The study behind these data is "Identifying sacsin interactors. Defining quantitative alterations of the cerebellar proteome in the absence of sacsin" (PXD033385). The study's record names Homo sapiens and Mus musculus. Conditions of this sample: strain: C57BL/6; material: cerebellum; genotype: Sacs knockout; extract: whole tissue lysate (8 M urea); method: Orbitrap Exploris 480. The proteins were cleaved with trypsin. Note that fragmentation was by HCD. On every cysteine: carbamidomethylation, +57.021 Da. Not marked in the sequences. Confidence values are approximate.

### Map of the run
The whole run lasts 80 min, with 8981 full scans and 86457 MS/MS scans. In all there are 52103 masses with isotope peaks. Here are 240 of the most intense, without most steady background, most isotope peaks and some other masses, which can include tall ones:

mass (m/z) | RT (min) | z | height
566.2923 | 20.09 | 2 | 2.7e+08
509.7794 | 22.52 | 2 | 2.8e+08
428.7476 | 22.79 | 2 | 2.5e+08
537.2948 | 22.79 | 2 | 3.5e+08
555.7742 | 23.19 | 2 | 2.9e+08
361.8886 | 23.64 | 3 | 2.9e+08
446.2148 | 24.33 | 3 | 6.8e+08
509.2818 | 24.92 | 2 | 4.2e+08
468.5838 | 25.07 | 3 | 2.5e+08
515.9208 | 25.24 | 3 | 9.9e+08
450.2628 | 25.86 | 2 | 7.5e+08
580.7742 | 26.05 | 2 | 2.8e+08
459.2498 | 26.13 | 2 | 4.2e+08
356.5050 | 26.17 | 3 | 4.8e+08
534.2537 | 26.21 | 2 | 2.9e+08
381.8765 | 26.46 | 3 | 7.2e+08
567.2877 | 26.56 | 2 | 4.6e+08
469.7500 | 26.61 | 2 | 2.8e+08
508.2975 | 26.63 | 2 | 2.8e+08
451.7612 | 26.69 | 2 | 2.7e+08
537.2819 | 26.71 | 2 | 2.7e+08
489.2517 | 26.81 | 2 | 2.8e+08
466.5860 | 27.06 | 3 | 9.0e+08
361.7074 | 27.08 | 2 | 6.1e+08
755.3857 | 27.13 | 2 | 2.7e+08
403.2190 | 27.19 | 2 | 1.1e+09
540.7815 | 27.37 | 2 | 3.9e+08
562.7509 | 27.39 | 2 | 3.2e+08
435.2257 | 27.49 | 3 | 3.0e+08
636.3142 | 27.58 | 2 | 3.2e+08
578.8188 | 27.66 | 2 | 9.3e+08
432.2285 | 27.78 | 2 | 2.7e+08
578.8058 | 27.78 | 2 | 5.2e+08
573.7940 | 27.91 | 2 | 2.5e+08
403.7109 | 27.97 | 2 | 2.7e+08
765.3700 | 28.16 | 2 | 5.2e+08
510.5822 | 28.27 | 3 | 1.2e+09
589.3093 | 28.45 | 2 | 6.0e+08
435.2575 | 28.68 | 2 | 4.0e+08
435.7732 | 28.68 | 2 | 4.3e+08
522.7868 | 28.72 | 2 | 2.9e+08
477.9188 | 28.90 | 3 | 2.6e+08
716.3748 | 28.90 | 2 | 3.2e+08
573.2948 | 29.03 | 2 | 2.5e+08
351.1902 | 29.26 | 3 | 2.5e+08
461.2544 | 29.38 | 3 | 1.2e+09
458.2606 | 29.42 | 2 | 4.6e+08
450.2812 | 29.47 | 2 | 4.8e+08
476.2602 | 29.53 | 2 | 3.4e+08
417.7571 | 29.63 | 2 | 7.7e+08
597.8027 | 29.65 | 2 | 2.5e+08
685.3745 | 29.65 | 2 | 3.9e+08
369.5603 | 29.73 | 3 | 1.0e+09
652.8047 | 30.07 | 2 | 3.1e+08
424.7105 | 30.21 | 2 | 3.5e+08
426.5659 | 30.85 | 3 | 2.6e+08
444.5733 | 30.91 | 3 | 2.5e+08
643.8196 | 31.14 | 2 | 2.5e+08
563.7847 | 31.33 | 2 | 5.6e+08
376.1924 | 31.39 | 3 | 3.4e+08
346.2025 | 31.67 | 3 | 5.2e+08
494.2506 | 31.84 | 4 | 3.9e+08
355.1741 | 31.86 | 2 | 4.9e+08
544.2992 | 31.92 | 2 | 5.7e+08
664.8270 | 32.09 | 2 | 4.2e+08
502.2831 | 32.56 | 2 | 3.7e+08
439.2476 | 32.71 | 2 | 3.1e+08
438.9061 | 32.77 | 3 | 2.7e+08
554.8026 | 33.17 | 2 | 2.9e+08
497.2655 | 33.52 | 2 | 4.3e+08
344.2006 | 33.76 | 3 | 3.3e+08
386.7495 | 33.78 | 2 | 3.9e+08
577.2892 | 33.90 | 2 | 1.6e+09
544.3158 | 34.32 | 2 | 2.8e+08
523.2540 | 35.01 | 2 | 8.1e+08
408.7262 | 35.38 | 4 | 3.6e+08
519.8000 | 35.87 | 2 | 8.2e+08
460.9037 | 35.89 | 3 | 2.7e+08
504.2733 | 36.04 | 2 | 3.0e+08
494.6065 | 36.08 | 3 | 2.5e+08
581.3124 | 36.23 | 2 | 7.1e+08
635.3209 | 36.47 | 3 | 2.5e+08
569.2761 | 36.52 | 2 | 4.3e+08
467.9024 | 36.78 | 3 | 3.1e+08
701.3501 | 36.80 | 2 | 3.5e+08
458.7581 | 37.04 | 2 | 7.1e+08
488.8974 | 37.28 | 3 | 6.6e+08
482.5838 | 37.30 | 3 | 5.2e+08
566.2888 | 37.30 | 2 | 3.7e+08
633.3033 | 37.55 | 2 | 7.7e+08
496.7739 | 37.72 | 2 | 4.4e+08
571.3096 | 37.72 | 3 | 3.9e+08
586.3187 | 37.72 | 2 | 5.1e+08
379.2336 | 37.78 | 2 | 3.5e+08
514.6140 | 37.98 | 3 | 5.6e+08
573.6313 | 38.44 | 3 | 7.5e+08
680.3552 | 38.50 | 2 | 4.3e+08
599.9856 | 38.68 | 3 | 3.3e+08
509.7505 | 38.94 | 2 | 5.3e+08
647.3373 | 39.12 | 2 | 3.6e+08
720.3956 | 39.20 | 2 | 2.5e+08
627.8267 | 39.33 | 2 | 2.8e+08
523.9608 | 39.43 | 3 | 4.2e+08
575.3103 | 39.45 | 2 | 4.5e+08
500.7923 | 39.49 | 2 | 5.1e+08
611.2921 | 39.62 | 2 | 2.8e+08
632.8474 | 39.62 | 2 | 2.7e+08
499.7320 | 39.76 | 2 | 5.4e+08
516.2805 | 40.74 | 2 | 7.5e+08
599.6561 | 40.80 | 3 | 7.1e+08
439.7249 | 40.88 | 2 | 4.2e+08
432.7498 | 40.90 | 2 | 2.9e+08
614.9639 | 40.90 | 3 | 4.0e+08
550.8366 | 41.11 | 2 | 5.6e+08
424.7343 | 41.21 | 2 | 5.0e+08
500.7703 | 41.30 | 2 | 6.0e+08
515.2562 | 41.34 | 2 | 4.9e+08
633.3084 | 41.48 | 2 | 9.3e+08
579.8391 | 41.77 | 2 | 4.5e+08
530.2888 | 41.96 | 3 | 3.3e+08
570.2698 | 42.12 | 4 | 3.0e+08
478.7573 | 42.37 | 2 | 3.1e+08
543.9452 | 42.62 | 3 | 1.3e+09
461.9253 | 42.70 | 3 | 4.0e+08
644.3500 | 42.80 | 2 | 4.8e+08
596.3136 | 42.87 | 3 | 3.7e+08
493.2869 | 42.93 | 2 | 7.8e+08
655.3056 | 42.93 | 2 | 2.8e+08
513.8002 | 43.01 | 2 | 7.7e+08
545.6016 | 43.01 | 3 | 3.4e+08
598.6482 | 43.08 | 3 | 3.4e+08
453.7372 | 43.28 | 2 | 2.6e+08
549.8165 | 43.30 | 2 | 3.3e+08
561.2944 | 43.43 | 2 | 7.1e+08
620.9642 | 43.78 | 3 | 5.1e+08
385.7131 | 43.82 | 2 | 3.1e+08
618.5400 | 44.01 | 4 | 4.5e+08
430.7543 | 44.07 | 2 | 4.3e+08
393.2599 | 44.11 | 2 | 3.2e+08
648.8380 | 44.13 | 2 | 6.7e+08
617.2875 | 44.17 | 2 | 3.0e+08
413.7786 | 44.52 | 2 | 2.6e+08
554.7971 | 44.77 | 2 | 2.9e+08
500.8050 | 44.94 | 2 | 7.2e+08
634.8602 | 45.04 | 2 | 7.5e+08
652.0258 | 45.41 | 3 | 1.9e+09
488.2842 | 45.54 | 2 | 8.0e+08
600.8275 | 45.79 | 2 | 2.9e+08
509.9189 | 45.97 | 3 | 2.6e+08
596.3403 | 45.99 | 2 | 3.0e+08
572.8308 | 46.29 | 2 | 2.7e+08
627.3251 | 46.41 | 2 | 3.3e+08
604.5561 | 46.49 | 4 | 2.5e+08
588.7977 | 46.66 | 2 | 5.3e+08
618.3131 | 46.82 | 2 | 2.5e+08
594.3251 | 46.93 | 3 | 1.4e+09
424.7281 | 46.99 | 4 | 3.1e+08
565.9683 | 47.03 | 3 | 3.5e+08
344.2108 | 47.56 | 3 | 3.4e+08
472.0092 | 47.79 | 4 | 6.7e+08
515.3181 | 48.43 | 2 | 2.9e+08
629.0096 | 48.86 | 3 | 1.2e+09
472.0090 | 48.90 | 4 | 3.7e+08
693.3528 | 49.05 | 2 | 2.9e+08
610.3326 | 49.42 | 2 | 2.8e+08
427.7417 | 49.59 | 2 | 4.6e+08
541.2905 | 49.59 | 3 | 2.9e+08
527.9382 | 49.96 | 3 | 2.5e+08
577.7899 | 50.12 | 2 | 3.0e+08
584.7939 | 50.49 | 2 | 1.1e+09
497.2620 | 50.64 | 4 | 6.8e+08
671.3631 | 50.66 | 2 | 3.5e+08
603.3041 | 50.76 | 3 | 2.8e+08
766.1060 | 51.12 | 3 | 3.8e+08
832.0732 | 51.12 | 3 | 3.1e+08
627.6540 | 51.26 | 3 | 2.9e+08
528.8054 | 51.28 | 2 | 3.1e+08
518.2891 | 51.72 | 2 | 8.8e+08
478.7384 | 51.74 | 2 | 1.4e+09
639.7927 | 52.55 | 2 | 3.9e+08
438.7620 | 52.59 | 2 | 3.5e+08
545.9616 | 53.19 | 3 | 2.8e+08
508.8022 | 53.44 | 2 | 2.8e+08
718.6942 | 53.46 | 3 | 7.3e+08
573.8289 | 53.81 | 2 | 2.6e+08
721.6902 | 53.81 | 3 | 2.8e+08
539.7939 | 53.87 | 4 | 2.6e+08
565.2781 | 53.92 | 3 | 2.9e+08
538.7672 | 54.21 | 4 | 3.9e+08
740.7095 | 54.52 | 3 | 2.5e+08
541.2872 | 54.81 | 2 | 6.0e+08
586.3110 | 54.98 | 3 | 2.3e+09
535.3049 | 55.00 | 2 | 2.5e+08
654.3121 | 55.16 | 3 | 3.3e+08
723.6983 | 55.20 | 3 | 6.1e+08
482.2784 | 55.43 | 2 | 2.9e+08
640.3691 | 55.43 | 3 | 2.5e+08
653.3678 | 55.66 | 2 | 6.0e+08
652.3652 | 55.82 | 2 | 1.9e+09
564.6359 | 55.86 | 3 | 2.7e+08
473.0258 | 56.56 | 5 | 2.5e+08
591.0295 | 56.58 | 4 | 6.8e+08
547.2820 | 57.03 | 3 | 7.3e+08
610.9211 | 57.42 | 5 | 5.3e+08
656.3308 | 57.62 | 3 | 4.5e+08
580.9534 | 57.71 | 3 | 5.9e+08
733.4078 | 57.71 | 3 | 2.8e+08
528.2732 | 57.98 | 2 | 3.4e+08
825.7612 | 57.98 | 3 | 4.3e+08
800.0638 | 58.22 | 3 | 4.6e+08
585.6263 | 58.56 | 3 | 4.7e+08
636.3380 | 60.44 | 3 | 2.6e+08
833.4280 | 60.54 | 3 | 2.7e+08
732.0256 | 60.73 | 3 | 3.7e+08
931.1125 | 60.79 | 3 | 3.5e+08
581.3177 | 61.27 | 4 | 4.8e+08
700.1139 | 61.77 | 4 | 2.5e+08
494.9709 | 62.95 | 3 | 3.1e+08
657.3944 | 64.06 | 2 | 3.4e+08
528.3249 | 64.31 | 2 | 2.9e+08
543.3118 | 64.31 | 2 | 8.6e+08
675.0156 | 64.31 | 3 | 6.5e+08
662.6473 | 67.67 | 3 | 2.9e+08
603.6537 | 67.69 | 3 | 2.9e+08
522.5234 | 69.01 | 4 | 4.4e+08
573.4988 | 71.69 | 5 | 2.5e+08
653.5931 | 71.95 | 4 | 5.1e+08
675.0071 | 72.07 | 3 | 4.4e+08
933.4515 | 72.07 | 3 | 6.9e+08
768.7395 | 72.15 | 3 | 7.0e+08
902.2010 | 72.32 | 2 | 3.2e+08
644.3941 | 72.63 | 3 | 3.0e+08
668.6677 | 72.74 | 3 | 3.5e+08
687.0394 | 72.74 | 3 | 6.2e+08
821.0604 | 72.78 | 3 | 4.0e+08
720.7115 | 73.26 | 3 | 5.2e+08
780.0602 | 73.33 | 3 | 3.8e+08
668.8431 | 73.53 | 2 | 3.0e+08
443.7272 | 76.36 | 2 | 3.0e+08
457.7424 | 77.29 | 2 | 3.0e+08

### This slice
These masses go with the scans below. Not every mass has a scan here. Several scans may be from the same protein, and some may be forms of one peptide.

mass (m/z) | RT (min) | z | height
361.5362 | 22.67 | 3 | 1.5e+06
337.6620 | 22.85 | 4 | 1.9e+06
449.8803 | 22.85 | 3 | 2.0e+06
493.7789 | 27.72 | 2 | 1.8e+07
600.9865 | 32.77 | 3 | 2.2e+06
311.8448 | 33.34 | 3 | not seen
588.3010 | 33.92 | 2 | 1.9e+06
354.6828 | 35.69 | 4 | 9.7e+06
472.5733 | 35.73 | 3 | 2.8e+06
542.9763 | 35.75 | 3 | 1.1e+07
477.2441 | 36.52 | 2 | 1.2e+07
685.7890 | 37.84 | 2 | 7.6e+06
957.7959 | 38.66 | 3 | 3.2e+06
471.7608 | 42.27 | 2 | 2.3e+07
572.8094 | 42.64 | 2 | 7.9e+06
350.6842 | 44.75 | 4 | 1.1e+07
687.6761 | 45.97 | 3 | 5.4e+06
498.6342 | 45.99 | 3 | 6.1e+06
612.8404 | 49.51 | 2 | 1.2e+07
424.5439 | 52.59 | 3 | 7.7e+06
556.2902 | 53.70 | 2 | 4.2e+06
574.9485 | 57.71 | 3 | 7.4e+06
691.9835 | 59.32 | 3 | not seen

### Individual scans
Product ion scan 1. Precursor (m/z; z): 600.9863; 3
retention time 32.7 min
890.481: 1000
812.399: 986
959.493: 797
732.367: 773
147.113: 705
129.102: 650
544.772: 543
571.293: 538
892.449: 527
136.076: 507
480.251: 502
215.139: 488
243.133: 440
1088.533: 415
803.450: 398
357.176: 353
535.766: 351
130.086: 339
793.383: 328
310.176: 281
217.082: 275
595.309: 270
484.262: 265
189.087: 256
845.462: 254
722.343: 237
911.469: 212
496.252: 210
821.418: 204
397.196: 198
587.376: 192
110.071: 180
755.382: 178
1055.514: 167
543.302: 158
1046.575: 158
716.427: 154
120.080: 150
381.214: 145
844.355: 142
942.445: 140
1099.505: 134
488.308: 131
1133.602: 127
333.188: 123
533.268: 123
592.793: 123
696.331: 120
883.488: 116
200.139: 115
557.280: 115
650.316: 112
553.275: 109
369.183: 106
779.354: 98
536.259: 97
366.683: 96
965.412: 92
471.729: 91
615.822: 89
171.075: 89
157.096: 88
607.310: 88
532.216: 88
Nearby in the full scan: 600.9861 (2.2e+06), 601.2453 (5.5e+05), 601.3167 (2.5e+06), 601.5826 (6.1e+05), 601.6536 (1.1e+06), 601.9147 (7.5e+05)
Peak assignments:
147.113,y1
488.308,y4
587.376,y5
803.450,y7
890.481,y8
1046.575,y10
1133.602,y11
484.262,b4
571.293,b5
755.382,b7
812.399,b8
911.469,b9
129.102,y1-H2O
130.086,y1-NH3
369.183,b7-H2O(2+)
543.302,a5
595.309,precursor-NH3(3+)
Top hit: RQAQSPSGVSSEVEVLK
Confidence: secure, 99%
Could also be: none

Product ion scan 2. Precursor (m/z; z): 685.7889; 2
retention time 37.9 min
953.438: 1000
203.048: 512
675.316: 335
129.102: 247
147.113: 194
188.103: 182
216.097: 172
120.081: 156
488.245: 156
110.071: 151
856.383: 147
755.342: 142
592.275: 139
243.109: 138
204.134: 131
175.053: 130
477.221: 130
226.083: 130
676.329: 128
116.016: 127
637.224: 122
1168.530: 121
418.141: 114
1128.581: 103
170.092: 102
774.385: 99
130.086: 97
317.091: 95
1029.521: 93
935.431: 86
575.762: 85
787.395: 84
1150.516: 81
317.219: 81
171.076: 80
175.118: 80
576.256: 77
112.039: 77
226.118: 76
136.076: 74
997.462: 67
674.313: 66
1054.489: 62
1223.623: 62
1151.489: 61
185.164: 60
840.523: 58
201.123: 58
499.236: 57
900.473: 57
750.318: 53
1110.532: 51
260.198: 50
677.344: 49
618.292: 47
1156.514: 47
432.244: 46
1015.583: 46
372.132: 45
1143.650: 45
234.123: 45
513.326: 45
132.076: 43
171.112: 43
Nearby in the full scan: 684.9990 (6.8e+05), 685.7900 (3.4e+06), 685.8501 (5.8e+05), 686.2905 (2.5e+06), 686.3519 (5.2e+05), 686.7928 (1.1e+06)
Peak assignments:
147.113,y1
204.134,y2
317.219,y3
432.244,y4
592.275,y5
755.342,y6
856.383,y7
953.438,y8
477.221,y8(2+)
1054.489,y9
1168.530,y10
203.048,b1
317.091,b2
418.141,b3
129.102,y1-H2O
130.086,y1-NH3
935.431,y8-H2O
1150.516,y10-H2O
575.762,y10-H2O(2+)
576.256,y10-NH3(2+)
175.053,a1
171.112,internal LG
188.103,internal NT-CO
216.097,internal NT
637.224,internal PTYCD
136.076,imm Y
Top hit: [+42.0106]-CNTPTYCDLGK
Confidence: secure, 99%
Could also be: none

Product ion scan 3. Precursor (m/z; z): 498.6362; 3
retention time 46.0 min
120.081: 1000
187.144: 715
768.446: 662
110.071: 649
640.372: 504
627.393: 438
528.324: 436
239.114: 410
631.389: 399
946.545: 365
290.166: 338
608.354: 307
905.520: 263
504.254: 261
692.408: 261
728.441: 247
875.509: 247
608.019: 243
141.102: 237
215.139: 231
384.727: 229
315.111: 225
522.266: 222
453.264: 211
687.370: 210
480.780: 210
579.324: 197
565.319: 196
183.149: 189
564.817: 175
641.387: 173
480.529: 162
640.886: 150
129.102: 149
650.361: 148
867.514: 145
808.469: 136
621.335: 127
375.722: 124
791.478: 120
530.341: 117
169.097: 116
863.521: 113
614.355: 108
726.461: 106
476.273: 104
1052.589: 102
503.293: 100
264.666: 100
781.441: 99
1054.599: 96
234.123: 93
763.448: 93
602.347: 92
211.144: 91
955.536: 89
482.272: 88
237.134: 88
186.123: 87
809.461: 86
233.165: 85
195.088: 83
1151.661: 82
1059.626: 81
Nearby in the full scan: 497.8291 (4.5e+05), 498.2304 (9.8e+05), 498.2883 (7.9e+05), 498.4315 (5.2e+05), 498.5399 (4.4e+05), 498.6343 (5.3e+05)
Peak assignments:
530.341,y5
627.393,y6
726.461,y7
863.521,y8
215.139,b2
631.389,b6
768.446,b7
384.727,b7(2+)
867.514,b8
129.102,y1-H2O
375.722,b7-H2O(2+)
946.545,b9-H2O
1059.626,b10-H2O
187.144,a2
110.071,imm H
120.081,imm F
Top hit: TLFIGVHVPLGGRK
Confidence: probable, 90%
Could also be: none

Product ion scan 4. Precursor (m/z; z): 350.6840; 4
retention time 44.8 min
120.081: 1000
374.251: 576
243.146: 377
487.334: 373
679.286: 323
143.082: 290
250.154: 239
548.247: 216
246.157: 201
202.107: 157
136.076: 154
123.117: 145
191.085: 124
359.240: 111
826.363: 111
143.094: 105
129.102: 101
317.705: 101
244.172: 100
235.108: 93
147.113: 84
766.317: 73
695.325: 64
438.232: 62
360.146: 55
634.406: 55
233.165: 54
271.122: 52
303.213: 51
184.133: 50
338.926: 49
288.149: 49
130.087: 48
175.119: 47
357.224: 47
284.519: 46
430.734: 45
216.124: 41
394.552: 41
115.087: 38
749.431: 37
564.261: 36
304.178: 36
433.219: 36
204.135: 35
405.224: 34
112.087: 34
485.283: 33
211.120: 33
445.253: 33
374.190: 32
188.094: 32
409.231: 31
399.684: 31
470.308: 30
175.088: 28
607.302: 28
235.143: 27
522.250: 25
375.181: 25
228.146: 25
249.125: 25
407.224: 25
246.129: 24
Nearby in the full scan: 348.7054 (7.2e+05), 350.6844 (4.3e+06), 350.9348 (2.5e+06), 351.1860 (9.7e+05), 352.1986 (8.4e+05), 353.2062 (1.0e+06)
Peak assignments:
147.113,y1
303.213,y2
374.251,y3
487.334,y4
244.172,y4(2+)
634.406,y5
317.705,y5(2+)
749.431,y6
394.552,y9(3+)
438.232,y10(3+)
375.181,b3
188.094,b3(2+)
522.250,b4
766.317,b6
129.102,y1-H2O
130.087,y1-NH3
357.224,y3-NH3
470.308,y4-NH3
430.734,y7-H2O(2+)
191.085,a2
228.146,internal AR
288.149,internal MR
304.178,internal RF
433.219,internal RFE
548.247,internal RFED
564.261,internal MRFE
112.087,imm R-NH3
120.081,imm F
Top hit: SMRFEDFLARK
Confidence: secure, 99%
Could also be: none

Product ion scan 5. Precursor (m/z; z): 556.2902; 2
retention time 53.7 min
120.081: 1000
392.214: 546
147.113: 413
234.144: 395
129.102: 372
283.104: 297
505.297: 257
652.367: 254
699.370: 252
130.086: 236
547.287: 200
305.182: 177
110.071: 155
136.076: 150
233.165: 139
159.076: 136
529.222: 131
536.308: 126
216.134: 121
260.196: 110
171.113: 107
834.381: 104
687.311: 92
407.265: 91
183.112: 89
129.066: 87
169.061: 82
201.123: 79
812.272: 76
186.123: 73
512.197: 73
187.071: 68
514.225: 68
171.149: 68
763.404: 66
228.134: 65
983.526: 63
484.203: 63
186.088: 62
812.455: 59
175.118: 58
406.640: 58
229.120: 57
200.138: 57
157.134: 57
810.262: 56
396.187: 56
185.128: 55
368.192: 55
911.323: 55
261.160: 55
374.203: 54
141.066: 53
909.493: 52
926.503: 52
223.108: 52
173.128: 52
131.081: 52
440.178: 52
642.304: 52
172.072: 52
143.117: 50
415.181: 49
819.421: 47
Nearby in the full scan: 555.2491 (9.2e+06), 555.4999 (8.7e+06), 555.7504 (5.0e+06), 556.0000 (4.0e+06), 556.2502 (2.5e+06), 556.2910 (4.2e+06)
Peak assignments:
147.113,y1
260.196,y2
407.265,y3
536.308,y4
699.370,y5
812.455,y6
926.503,y7
983.526,y8
186.088,b2
129.102,y1-H2O
130.086,y1-NH3
169.061,b2-NH3
283.104,b3-NH3
396.187,b4-NH3
687.311,b6-H2O
834.381,b7-H2O
547.287,precursor-H2O(2+)
172.072,internal GN
200.138,internal NL-CO
228.134,internal NL
233.165,internal FL-CO
261.160,internal FL
120.081,imm F
136.076,imm Y
Top hit: QGNLYEFLK
Confidence: secure, 99%
Could also be: none

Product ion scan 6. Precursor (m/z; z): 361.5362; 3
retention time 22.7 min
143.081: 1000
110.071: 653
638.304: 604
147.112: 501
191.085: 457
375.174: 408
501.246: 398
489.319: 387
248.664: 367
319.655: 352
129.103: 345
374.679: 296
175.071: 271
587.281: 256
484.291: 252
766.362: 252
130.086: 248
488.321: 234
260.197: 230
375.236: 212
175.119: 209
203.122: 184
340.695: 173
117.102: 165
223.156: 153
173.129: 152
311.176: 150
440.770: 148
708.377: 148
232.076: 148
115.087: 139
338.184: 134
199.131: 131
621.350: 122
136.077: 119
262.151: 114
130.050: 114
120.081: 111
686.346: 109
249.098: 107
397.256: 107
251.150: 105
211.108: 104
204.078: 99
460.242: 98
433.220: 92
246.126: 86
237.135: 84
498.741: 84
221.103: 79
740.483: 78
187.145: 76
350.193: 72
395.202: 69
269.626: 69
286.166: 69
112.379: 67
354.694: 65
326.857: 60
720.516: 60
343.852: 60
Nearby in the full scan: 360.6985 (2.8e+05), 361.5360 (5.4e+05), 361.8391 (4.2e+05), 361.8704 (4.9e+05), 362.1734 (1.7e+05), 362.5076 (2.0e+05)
Peak assignments:
147.112,y1
260.197,y2
397.256,y3
199.131,y3(2+)
248.664,y4(2+)
440.770,y7(2+)
484.291,y8(2+)
587.281,b5
686.346,b6
129.103,y1-H2O
130.086,y1-NH3
175.071,a2
110.071,imm H
Top hit: DSIRDVHIK
Confidence: secure, 99%
Could also be: none

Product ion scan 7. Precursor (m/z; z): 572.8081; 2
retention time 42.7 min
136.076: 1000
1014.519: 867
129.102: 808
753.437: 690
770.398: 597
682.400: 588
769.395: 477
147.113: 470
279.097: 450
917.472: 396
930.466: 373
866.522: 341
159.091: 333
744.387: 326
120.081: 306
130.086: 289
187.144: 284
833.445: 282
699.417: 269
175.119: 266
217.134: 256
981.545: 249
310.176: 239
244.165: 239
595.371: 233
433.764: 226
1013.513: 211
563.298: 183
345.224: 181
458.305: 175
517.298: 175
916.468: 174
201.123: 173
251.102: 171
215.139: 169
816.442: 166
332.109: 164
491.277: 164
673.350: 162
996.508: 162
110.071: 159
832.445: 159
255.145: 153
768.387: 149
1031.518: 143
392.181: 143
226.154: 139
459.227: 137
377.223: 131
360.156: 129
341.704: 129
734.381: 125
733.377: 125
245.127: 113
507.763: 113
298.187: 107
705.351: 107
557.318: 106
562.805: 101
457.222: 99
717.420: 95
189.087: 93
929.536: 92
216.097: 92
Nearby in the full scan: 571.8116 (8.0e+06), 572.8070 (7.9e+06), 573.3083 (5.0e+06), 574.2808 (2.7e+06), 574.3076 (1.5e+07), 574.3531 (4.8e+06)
Peak assignments:
175.119,y1
345.224,y3
458.305,y4
595.371,y5
298.187,y5(2+)
682.400,y6
341.704,y6(2+)
753.437,y7
377.223,y7(2+)
866.522,y8
433.764,y8(2+)
981.545,y9
491.277,y9(2+)
279.097,b2
392.181,b3
251.102,a2
110.071,imm H
136.076,imm Y
Top hit: YDLASHLGIR
Confidence: secure, 99%
Could also be: none

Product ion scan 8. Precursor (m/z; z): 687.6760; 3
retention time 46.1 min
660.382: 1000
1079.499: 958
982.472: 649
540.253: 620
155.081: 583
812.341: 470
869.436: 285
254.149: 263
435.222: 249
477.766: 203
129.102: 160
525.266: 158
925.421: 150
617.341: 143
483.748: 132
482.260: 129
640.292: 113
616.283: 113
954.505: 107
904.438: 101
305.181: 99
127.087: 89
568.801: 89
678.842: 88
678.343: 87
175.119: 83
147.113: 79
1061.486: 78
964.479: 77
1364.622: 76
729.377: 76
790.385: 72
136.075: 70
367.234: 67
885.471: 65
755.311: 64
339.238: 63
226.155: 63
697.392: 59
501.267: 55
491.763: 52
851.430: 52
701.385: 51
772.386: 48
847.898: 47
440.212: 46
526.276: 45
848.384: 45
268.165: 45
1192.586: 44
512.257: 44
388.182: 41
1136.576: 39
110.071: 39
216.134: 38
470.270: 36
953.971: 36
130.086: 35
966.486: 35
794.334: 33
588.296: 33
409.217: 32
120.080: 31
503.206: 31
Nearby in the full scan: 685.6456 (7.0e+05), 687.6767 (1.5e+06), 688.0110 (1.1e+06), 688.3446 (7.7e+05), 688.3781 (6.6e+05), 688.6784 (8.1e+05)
Peak assignments:
147.113,y1
305.181,y3
525.266,y5
640.292,y6
812.341,y8
925.421,y9
1079.499,y11
540.253,y11(2+)
1192.586,y12
1364.622,y14
790.385,y16(2+)
847.898,y17(2+)
904.438,y18(2+)
953.971,y19(2+)
155.081,b2
254.149,b3
367.234,b4
482.260,b5
697.392,b7
869.436,b9
435.222,b9(2+)
491.763,b10(2+)
568.801,b12(2+)
129.102,y1-H2O
130.086,y1-NH3
794.334,y8-H2O
1061.486,y11-H2O
851.430,b9-H2O
127.087,a2
226.155,a3
339.238,a4
216.134,internal SK
268.165,internal IPG
388.182,internal DSKG
440.212,internal PGLGD
136.075,imm Y
Top hit: PGVIDSKGDIPGLGDDGYGTK
Confidence: secure, 99%
Could also be: none

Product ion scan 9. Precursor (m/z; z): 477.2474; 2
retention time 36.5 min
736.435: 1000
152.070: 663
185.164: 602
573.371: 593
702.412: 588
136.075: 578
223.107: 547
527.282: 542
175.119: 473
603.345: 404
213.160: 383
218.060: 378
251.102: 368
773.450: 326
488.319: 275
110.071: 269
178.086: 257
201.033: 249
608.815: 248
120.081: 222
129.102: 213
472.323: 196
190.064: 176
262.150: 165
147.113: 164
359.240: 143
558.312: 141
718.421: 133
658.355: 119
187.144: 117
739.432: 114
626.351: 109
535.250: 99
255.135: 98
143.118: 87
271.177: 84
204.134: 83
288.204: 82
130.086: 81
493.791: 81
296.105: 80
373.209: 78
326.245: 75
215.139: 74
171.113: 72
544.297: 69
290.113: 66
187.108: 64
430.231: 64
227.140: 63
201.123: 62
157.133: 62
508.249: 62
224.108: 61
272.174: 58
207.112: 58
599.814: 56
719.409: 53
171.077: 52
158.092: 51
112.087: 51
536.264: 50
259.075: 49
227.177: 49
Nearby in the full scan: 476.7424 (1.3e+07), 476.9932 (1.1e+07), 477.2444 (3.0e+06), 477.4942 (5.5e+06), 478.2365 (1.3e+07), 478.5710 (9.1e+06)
Peak assignments:
175.119,y1
288.204,y2
359.240,y3
472.323,y4
573.371,y5
736.435,y6
218.060,b2
158.092,y1-NH3
271.177,y2-NH3
718.421,y6-H2O
719.409,y6-NH3
190.064,a2
112.087,imm R-NH3
136.075,imm Y
Top hit: GCYTLALR
Confidence: secure, 99%
Could also be: none

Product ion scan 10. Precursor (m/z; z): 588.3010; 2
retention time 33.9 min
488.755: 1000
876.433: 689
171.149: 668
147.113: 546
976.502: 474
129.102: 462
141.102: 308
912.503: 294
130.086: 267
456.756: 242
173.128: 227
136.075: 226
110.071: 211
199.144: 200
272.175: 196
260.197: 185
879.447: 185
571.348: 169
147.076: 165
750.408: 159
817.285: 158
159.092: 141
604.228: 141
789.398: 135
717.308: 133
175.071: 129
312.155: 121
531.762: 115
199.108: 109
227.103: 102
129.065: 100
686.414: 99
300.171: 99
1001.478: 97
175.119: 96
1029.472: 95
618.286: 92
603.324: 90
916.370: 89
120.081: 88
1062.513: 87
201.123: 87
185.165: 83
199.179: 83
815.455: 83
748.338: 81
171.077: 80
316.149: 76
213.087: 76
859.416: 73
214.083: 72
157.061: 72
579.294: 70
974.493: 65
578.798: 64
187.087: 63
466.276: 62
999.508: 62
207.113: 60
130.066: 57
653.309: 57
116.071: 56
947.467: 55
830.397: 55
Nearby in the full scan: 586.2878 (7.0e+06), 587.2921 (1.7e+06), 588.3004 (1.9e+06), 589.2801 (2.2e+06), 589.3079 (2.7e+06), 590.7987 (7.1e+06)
Peak assignments:
147.113,y1
603.324,y5
789.398,y6
876.433,y7
1062.513,y8
531.762,y8(2+)
300.171,b2
129.102,y1-H2O
130.086,y1-NH3
859.416,y7-NH3
272.175,a2
579.294,precursor-H2O(2+)
159.092,imm W
Top hit: LWSWGRNEK
Confidence: secure, 99%
Could also be: none

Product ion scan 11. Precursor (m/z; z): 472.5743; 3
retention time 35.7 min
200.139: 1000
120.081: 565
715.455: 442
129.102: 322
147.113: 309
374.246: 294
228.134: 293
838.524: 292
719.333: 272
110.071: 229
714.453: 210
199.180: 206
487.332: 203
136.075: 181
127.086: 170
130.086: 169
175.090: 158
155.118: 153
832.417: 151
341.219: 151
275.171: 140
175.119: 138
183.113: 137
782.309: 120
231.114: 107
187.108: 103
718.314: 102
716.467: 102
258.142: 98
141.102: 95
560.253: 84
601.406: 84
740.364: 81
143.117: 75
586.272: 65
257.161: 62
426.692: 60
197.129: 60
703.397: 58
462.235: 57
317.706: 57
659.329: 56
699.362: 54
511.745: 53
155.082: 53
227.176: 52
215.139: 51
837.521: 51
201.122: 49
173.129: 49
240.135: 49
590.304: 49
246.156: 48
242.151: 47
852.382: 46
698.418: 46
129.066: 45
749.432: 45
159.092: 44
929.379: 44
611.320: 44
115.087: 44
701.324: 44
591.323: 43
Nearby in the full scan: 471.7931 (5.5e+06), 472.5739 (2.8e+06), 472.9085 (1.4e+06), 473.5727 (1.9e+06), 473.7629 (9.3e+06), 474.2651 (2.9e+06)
Relative to scan 4, this peptide measures about 15.99 Da heavier. Recurring here: scan 4's y1, y3, y4, y5(2+) and y6. Moved by the same mass: scan 4's b6 to 782.309.
Peak assignments:
147.113,y1
374.246,y3
487.332,y4
317.706,y5(2+)
749.432,y6
591.323,y9(2+)
782.309,b6
929.379,b7
129.102,y1-H2O
130.086,y1-NH3
718.314,b6-CH4SO
120.081,imm F
Top hit: SM[+15.9949]RFEDFLARK
Confidence: secure, 99%
Could also be: none

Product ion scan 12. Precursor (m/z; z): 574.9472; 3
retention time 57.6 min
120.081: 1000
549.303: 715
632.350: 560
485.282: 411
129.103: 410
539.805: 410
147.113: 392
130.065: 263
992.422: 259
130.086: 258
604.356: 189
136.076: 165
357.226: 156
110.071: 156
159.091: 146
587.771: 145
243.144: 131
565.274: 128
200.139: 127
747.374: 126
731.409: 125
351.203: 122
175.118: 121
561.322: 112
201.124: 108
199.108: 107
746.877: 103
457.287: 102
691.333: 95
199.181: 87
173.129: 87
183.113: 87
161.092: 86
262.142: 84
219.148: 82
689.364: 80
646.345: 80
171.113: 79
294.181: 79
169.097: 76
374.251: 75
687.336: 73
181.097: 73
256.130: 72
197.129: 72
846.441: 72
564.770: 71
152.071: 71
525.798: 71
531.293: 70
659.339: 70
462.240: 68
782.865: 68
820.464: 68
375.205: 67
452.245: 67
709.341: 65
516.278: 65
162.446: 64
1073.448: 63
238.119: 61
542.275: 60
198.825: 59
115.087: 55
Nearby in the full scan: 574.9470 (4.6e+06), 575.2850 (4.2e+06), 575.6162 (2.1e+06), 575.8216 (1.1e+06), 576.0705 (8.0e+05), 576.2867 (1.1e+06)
Peak assignments: none made
Top hit: no confident match

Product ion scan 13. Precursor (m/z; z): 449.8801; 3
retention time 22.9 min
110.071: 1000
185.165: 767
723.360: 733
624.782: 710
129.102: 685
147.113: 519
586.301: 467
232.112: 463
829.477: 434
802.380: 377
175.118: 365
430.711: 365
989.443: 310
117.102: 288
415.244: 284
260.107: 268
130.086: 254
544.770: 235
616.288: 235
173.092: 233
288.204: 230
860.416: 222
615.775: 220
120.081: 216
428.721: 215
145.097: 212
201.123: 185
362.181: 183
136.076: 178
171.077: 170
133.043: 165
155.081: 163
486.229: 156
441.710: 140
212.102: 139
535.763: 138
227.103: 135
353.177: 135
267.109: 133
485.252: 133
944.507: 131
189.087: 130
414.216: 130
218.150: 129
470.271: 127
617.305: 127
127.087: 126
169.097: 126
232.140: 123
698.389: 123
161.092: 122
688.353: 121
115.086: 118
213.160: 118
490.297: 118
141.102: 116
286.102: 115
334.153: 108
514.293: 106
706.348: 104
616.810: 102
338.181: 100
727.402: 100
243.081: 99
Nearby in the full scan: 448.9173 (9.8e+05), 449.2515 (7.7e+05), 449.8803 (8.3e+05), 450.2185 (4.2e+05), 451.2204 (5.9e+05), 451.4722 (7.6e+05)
Peak assignments:
175.118,y1
338.181,y2
485.252,y3
586.301,y4
723.360,y5
362.181,y5(2+)
860.416,y6
430.711,y6(2+)
989.443,y7
544.770,y8(2+)
624.782,y9(2+)
260.107,b2
353.177,y5-H2O(2+)
486.229,y7-H2O(2+)
535.763,y8-H2O(2+)
615.775,y9-H2O(2+)
232.112,a2
267.109,internal EH
110.071,imm H
120.081,imm F
133.043,imm C(cam)
136.076,imm Y
Top hit: VCVEHHTFYR
Confidence: secure, 99%
Could also be: none

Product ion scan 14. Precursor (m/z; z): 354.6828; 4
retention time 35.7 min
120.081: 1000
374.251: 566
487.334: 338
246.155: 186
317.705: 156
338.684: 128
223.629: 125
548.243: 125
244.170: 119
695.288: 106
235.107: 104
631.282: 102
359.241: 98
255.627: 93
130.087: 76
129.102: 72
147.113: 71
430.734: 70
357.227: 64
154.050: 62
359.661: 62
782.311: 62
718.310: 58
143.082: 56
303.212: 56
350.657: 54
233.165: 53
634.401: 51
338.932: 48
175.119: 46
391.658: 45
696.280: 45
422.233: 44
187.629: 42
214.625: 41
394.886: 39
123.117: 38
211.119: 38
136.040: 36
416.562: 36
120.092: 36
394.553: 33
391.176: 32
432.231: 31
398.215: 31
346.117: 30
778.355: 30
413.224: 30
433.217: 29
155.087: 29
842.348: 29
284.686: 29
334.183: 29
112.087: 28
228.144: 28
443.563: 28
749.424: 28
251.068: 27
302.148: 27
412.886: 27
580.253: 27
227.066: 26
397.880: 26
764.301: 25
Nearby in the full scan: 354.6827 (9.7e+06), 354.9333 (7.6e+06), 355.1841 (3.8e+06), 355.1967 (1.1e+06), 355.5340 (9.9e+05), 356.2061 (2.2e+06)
The same neutral mass as scan 11, in a different charge state and at about the same time. The peaks in common include scan 11's b6, y1, y3, y4, y5(2+) and y6.
Peak assignments:
147.113,y1
303.212,y2
374.251,y3
187.629,y3(2+)
487.334,y4
244.170,y4(2+)
634.401,y5
317.705,y5(2+)
749.424,y6
394.553,y9(3+)
443.563,y10(3+)
391.176,b3
782.311,b6
391.658,b6(2+)
129.102,y1-H2O
130.087,y1-NH3
357.227,y3-NH3
430.734,y7-H2O(2+)
718.310,b6-CH4SO
764.301,b6-H2O
548.243,b9-H2O(2+)
338.684,precursor-CH4SO(4+)
228.144,internal AR
433.217,internal RFE
580.253,internal M[+15.9949]RFE
112.087,imm R-NH3
120.081,imm F
338.932,precursor-CH4SO(4+) M+1
394.886,y9(3+) M+1
Top hit: SM[+15.9949]RFEDFLARK
Confidence: secure, 99%
Could also be: none

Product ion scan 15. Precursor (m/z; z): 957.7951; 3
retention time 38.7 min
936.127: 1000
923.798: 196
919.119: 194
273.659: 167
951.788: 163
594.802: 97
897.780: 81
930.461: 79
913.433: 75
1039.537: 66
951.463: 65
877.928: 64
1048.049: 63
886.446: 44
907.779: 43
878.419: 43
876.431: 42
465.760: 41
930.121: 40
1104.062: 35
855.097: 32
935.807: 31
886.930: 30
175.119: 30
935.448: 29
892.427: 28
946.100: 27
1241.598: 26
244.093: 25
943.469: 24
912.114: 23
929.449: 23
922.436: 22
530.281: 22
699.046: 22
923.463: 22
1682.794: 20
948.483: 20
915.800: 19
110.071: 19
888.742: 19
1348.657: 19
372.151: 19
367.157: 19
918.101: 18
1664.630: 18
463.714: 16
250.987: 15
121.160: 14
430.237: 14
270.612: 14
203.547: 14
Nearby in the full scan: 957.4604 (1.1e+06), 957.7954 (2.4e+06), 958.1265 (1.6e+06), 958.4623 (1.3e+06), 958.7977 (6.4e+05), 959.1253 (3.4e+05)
Peak assignments:
175.119,y1
273.659,y5(2+)
430.237,y8(2+)
465.760,y9(2+)
530.281,y10(2+)
594.802,y11(2+)
886.446,y16(2+)
1048.049,y19(2+)
876.431,y24(3+)
919.119,y25(3+)
244.093,b2
372.151,b4
1682.794,b15
877.928,y16-NH3(2+)
1039.537,y19-NH3(2+)
1104.062,y20-NH3(2+)
1241.598,y22-NH3(2+)
936.127,precursor-CH4SO(3+)
951.463,precursor-H2O(3+)
951.788,precursor-NH3(3+)
Top hit: DQGAQM[+15.9949]EPLLPTRNDEEAVVDRGGTR at M+1
Confidence: probable, 90%
Could also be: none

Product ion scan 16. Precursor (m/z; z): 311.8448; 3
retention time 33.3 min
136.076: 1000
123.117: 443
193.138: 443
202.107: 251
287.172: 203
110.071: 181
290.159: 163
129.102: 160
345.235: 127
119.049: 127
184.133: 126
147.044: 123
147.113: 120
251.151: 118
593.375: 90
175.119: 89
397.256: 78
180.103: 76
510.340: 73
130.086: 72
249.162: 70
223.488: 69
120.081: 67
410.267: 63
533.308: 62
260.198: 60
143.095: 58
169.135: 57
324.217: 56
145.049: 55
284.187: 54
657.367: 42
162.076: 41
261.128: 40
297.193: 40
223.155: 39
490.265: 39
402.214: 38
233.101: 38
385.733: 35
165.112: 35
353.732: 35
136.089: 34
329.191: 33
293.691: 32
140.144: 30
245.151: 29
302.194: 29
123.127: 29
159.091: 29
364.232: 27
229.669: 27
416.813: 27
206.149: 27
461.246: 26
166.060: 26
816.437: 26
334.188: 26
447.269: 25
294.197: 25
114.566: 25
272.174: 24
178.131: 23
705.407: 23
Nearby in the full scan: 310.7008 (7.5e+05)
Peak assignments:
147.113,y1
260.198,y2
397.256,y3
510.340,y4
329.191,y5(2+)
385.733,y6(2+)
129.102,y1-H2O
130.086,y1-NH3
593.375,y5-CH4SO
297.193,y5-CH4SO(2+)
353.732,y6-CH4SO(2+)
249.162,a2
364.232,internal IHL
110.071,imm H
136.076,imm Y
Top hit: YLM[+15.9949]IHLK
Confidence: secure, 99%
Could also be: none

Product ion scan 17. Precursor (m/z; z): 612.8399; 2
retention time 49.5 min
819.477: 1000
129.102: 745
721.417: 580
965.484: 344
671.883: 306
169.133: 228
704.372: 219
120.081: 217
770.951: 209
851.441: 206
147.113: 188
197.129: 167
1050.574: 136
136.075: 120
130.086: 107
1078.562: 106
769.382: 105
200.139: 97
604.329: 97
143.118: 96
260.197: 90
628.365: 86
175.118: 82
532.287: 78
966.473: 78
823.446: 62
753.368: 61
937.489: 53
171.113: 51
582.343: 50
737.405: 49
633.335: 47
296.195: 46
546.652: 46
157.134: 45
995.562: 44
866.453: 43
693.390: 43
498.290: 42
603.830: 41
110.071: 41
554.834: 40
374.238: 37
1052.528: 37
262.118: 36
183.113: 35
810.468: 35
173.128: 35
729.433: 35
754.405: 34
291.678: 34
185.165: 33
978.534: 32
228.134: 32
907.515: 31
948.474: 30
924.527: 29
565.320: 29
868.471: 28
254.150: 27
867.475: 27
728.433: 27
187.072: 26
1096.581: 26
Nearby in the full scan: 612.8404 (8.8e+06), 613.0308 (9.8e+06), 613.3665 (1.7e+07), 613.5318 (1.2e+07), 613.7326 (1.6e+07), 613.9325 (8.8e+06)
Peak assignments:
147.113,y1
260.197,y2
374.238,y3
693.390,y6
532.287,b4
633.335,b5
704.372,b6
851.441,b7
965.484,b8
1078.562,b9
129.102,y1-H2O
130.086,y1-NH3
823.446,a7
937.489,a8
1050.574,a9
603.830,precursor-H2O(2+)
604.329,precursor-NH3(2+)
120.081,imm F
Top hit: RFLDTAFNLK
Confidence: secure, 99%
Could also be: none

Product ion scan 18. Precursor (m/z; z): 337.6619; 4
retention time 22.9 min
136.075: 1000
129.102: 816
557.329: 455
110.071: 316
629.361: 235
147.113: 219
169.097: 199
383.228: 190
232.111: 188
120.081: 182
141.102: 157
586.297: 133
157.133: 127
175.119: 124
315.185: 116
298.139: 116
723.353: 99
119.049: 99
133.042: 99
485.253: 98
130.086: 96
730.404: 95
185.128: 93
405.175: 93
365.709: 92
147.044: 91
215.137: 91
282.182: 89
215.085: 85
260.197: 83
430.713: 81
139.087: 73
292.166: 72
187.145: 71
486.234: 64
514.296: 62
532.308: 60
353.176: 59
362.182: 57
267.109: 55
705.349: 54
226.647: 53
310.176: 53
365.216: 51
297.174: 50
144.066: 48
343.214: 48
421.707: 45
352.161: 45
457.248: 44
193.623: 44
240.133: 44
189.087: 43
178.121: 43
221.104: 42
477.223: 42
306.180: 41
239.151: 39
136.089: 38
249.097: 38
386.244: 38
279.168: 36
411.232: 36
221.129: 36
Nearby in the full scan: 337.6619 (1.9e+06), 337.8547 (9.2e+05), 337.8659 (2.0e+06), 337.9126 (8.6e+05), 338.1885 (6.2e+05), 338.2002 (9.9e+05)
The same neutral mass as scan 13, at another charge and at about the same time. The peaks in common include that scan's y1, y3, y4, y5, y5(2+) and y6(2+).
Peak assignments:
175.119,y1
485.253,y3
586.297,y4
723.353,y5
362.182,y5(2+)
430.713,y6(2+)
705.349,y5-H2O
353.176,y5-H2O(2+)
421.707,y6-H2O(2+)
486.234,y7-H2O(2+)
232.111,a2
110.071,imm H
120.081,imm F
133.042,imm C(cam)
136.075,imm Y
Top hit: VCVEHHTFYR
Confidence: secure, 99%
Could also be: none

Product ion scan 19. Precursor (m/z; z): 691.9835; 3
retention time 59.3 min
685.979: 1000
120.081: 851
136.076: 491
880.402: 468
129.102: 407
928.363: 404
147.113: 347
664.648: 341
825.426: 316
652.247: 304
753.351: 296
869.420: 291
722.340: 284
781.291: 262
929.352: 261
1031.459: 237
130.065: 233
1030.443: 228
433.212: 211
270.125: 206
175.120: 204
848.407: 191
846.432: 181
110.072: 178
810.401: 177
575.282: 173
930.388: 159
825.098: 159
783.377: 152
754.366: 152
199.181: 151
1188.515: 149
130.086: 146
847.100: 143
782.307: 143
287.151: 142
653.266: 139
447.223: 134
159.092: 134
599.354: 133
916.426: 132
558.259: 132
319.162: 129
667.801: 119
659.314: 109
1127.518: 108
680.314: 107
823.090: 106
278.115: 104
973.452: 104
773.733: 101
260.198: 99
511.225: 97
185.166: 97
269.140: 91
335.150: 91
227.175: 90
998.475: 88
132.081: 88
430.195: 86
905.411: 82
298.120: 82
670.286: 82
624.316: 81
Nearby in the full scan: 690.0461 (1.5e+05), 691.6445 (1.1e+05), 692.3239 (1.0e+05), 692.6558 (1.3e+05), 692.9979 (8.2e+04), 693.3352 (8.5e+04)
Peak assignments:
147.113,y1
319.162,y3
447.223,y4
575.282,y5
722.340,y6
869.420,y7
998.475,y8
1127.518,y9
880.402,y14(2+)
973.452,y15(2+)
129.102,y1-H2O
130.086,y1-NH3
430.195,y4-NH3
558.259,y5-NH3
848.407,y14-CH4SO(2+)
298.120,b2-NH3
670.286,b5-NH3
783.377,b6-NH3
1188.515,b9-NH3
667.801,b10-H2O(2+)
287.151,a2
685.979,precursor-H2O(3+)
120.081,imm F
159.092,imm W
Top hit: QWTDRIM[+15.9949]EEFFQQGDK
Confidence: secure, 99%
Could also be: none

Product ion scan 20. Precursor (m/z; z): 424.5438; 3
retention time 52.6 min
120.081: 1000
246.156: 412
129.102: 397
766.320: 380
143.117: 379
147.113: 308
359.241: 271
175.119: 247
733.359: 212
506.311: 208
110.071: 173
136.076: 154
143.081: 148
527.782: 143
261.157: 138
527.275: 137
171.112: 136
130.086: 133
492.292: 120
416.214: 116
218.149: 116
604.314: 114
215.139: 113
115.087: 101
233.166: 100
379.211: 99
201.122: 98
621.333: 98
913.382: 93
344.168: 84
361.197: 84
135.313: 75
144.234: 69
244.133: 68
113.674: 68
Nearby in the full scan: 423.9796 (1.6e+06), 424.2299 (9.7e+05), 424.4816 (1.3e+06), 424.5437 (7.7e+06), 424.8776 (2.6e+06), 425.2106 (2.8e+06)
Compared with scan 4, the neutral mass is about 128.10 Da lighter. Recurring here: scan 4's b6. Shifted by that mass: that scan's y2 to 175.119 (y1 here), y3 to 246.156 (y2 here), y4 to 359.241 (y3 here), y5 to 506.311 (y4 here), y6 to 621.333 (y5 here).
Peak assignments:
175.119,y1
246.156,y2
359.241,y3
506.311,y4
621.333,y5
527.275,y8(2+)
766.320,b6
913.382,b7
604.314,y5-NH3
733.359,y6-NH3
120.081,imm F
527.782,y8(2+) M+1
Top hit: SMRFEDFLAR
Confidence: secure, 99%
Could also be: none

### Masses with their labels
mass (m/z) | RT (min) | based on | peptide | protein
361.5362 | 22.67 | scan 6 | DSIRDVHIK | Nt5dc3
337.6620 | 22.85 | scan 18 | VCVEHHTFYR | Epb41l2
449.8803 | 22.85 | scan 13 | VCVEHHTFYR | Epb41l2
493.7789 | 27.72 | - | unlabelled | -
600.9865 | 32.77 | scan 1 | RQAQSPSGVSSEVEVLK | Ppfia2 (or a close relative)
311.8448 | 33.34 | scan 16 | YLM[+15.9949]IHLK | Chn2
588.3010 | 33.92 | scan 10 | LWSWGRNEK | Rcc2
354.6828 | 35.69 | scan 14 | SM[+15.9949]RFEDFLARK | Ogdhl
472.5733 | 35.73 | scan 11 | SM[+15.9949]RFEDFLARK | Ogdhl
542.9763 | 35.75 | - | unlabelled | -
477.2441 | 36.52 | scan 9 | GCYTLALR | Chn2
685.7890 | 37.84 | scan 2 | [+42.0106]-CNTPTYCDLGK | Vdac3
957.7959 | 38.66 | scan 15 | DQGAQM[+15.9949]EPLLPTRNDEEAVVDRGGTR at M+1 | Slc4a10
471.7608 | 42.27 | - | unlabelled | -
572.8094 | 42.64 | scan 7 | YDLASHLGIR | Mtcl3
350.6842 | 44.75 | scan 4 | SMRFEDFLARK | Ogdhl
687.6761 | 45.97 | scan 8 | PGVIDSKGDIPGLGDDGYGTK | Dlg2
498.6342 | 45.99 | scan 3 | TLFIGVHVPLGGRK | Slc4a10
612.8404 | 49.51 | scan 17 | RFLDTAFNLK | Ogdhl
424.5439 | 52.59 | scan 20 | SMRFEDFLAR | Ogdhl
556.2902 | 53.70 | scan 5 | QGNLYEFLK | Nt5dc3
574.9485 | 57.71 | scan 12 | unlabelled | -
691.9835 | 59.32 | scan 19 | QWTDRIM[+15.9949]EEFFQQGDK | PDE4B

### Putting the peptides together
- Scans 3 and 15: 2 peptides of Sodium-driven chloride bicarbonate exchanger (Slc4a10, Q5DTL9). These scans cover residues 5-30 and 47-60 of its 1118 residues.
- Scans 4, 11, 14, 17 and 20: 3 peptides of 2-oxoglutarate dehydrogenase-like, mitochondrial (Ogdhl, E9Q7L0). These scans cover residues 267-277 and 1013-1022 of its 1029 residues.
- Scans 5 and 6: 2 peptides of 5'-nucleotidase domain-containing protein 3 (Nt5dc3, Q3UHB1). These scans cover residues 250-258 and 365-373 of its 546 residues.
- Scans 9 and 16: 2 peptides of Chimaerin (Chn2, Q3V2R3). These scans cover residues 90-97 and 405-411 of its 468 residues.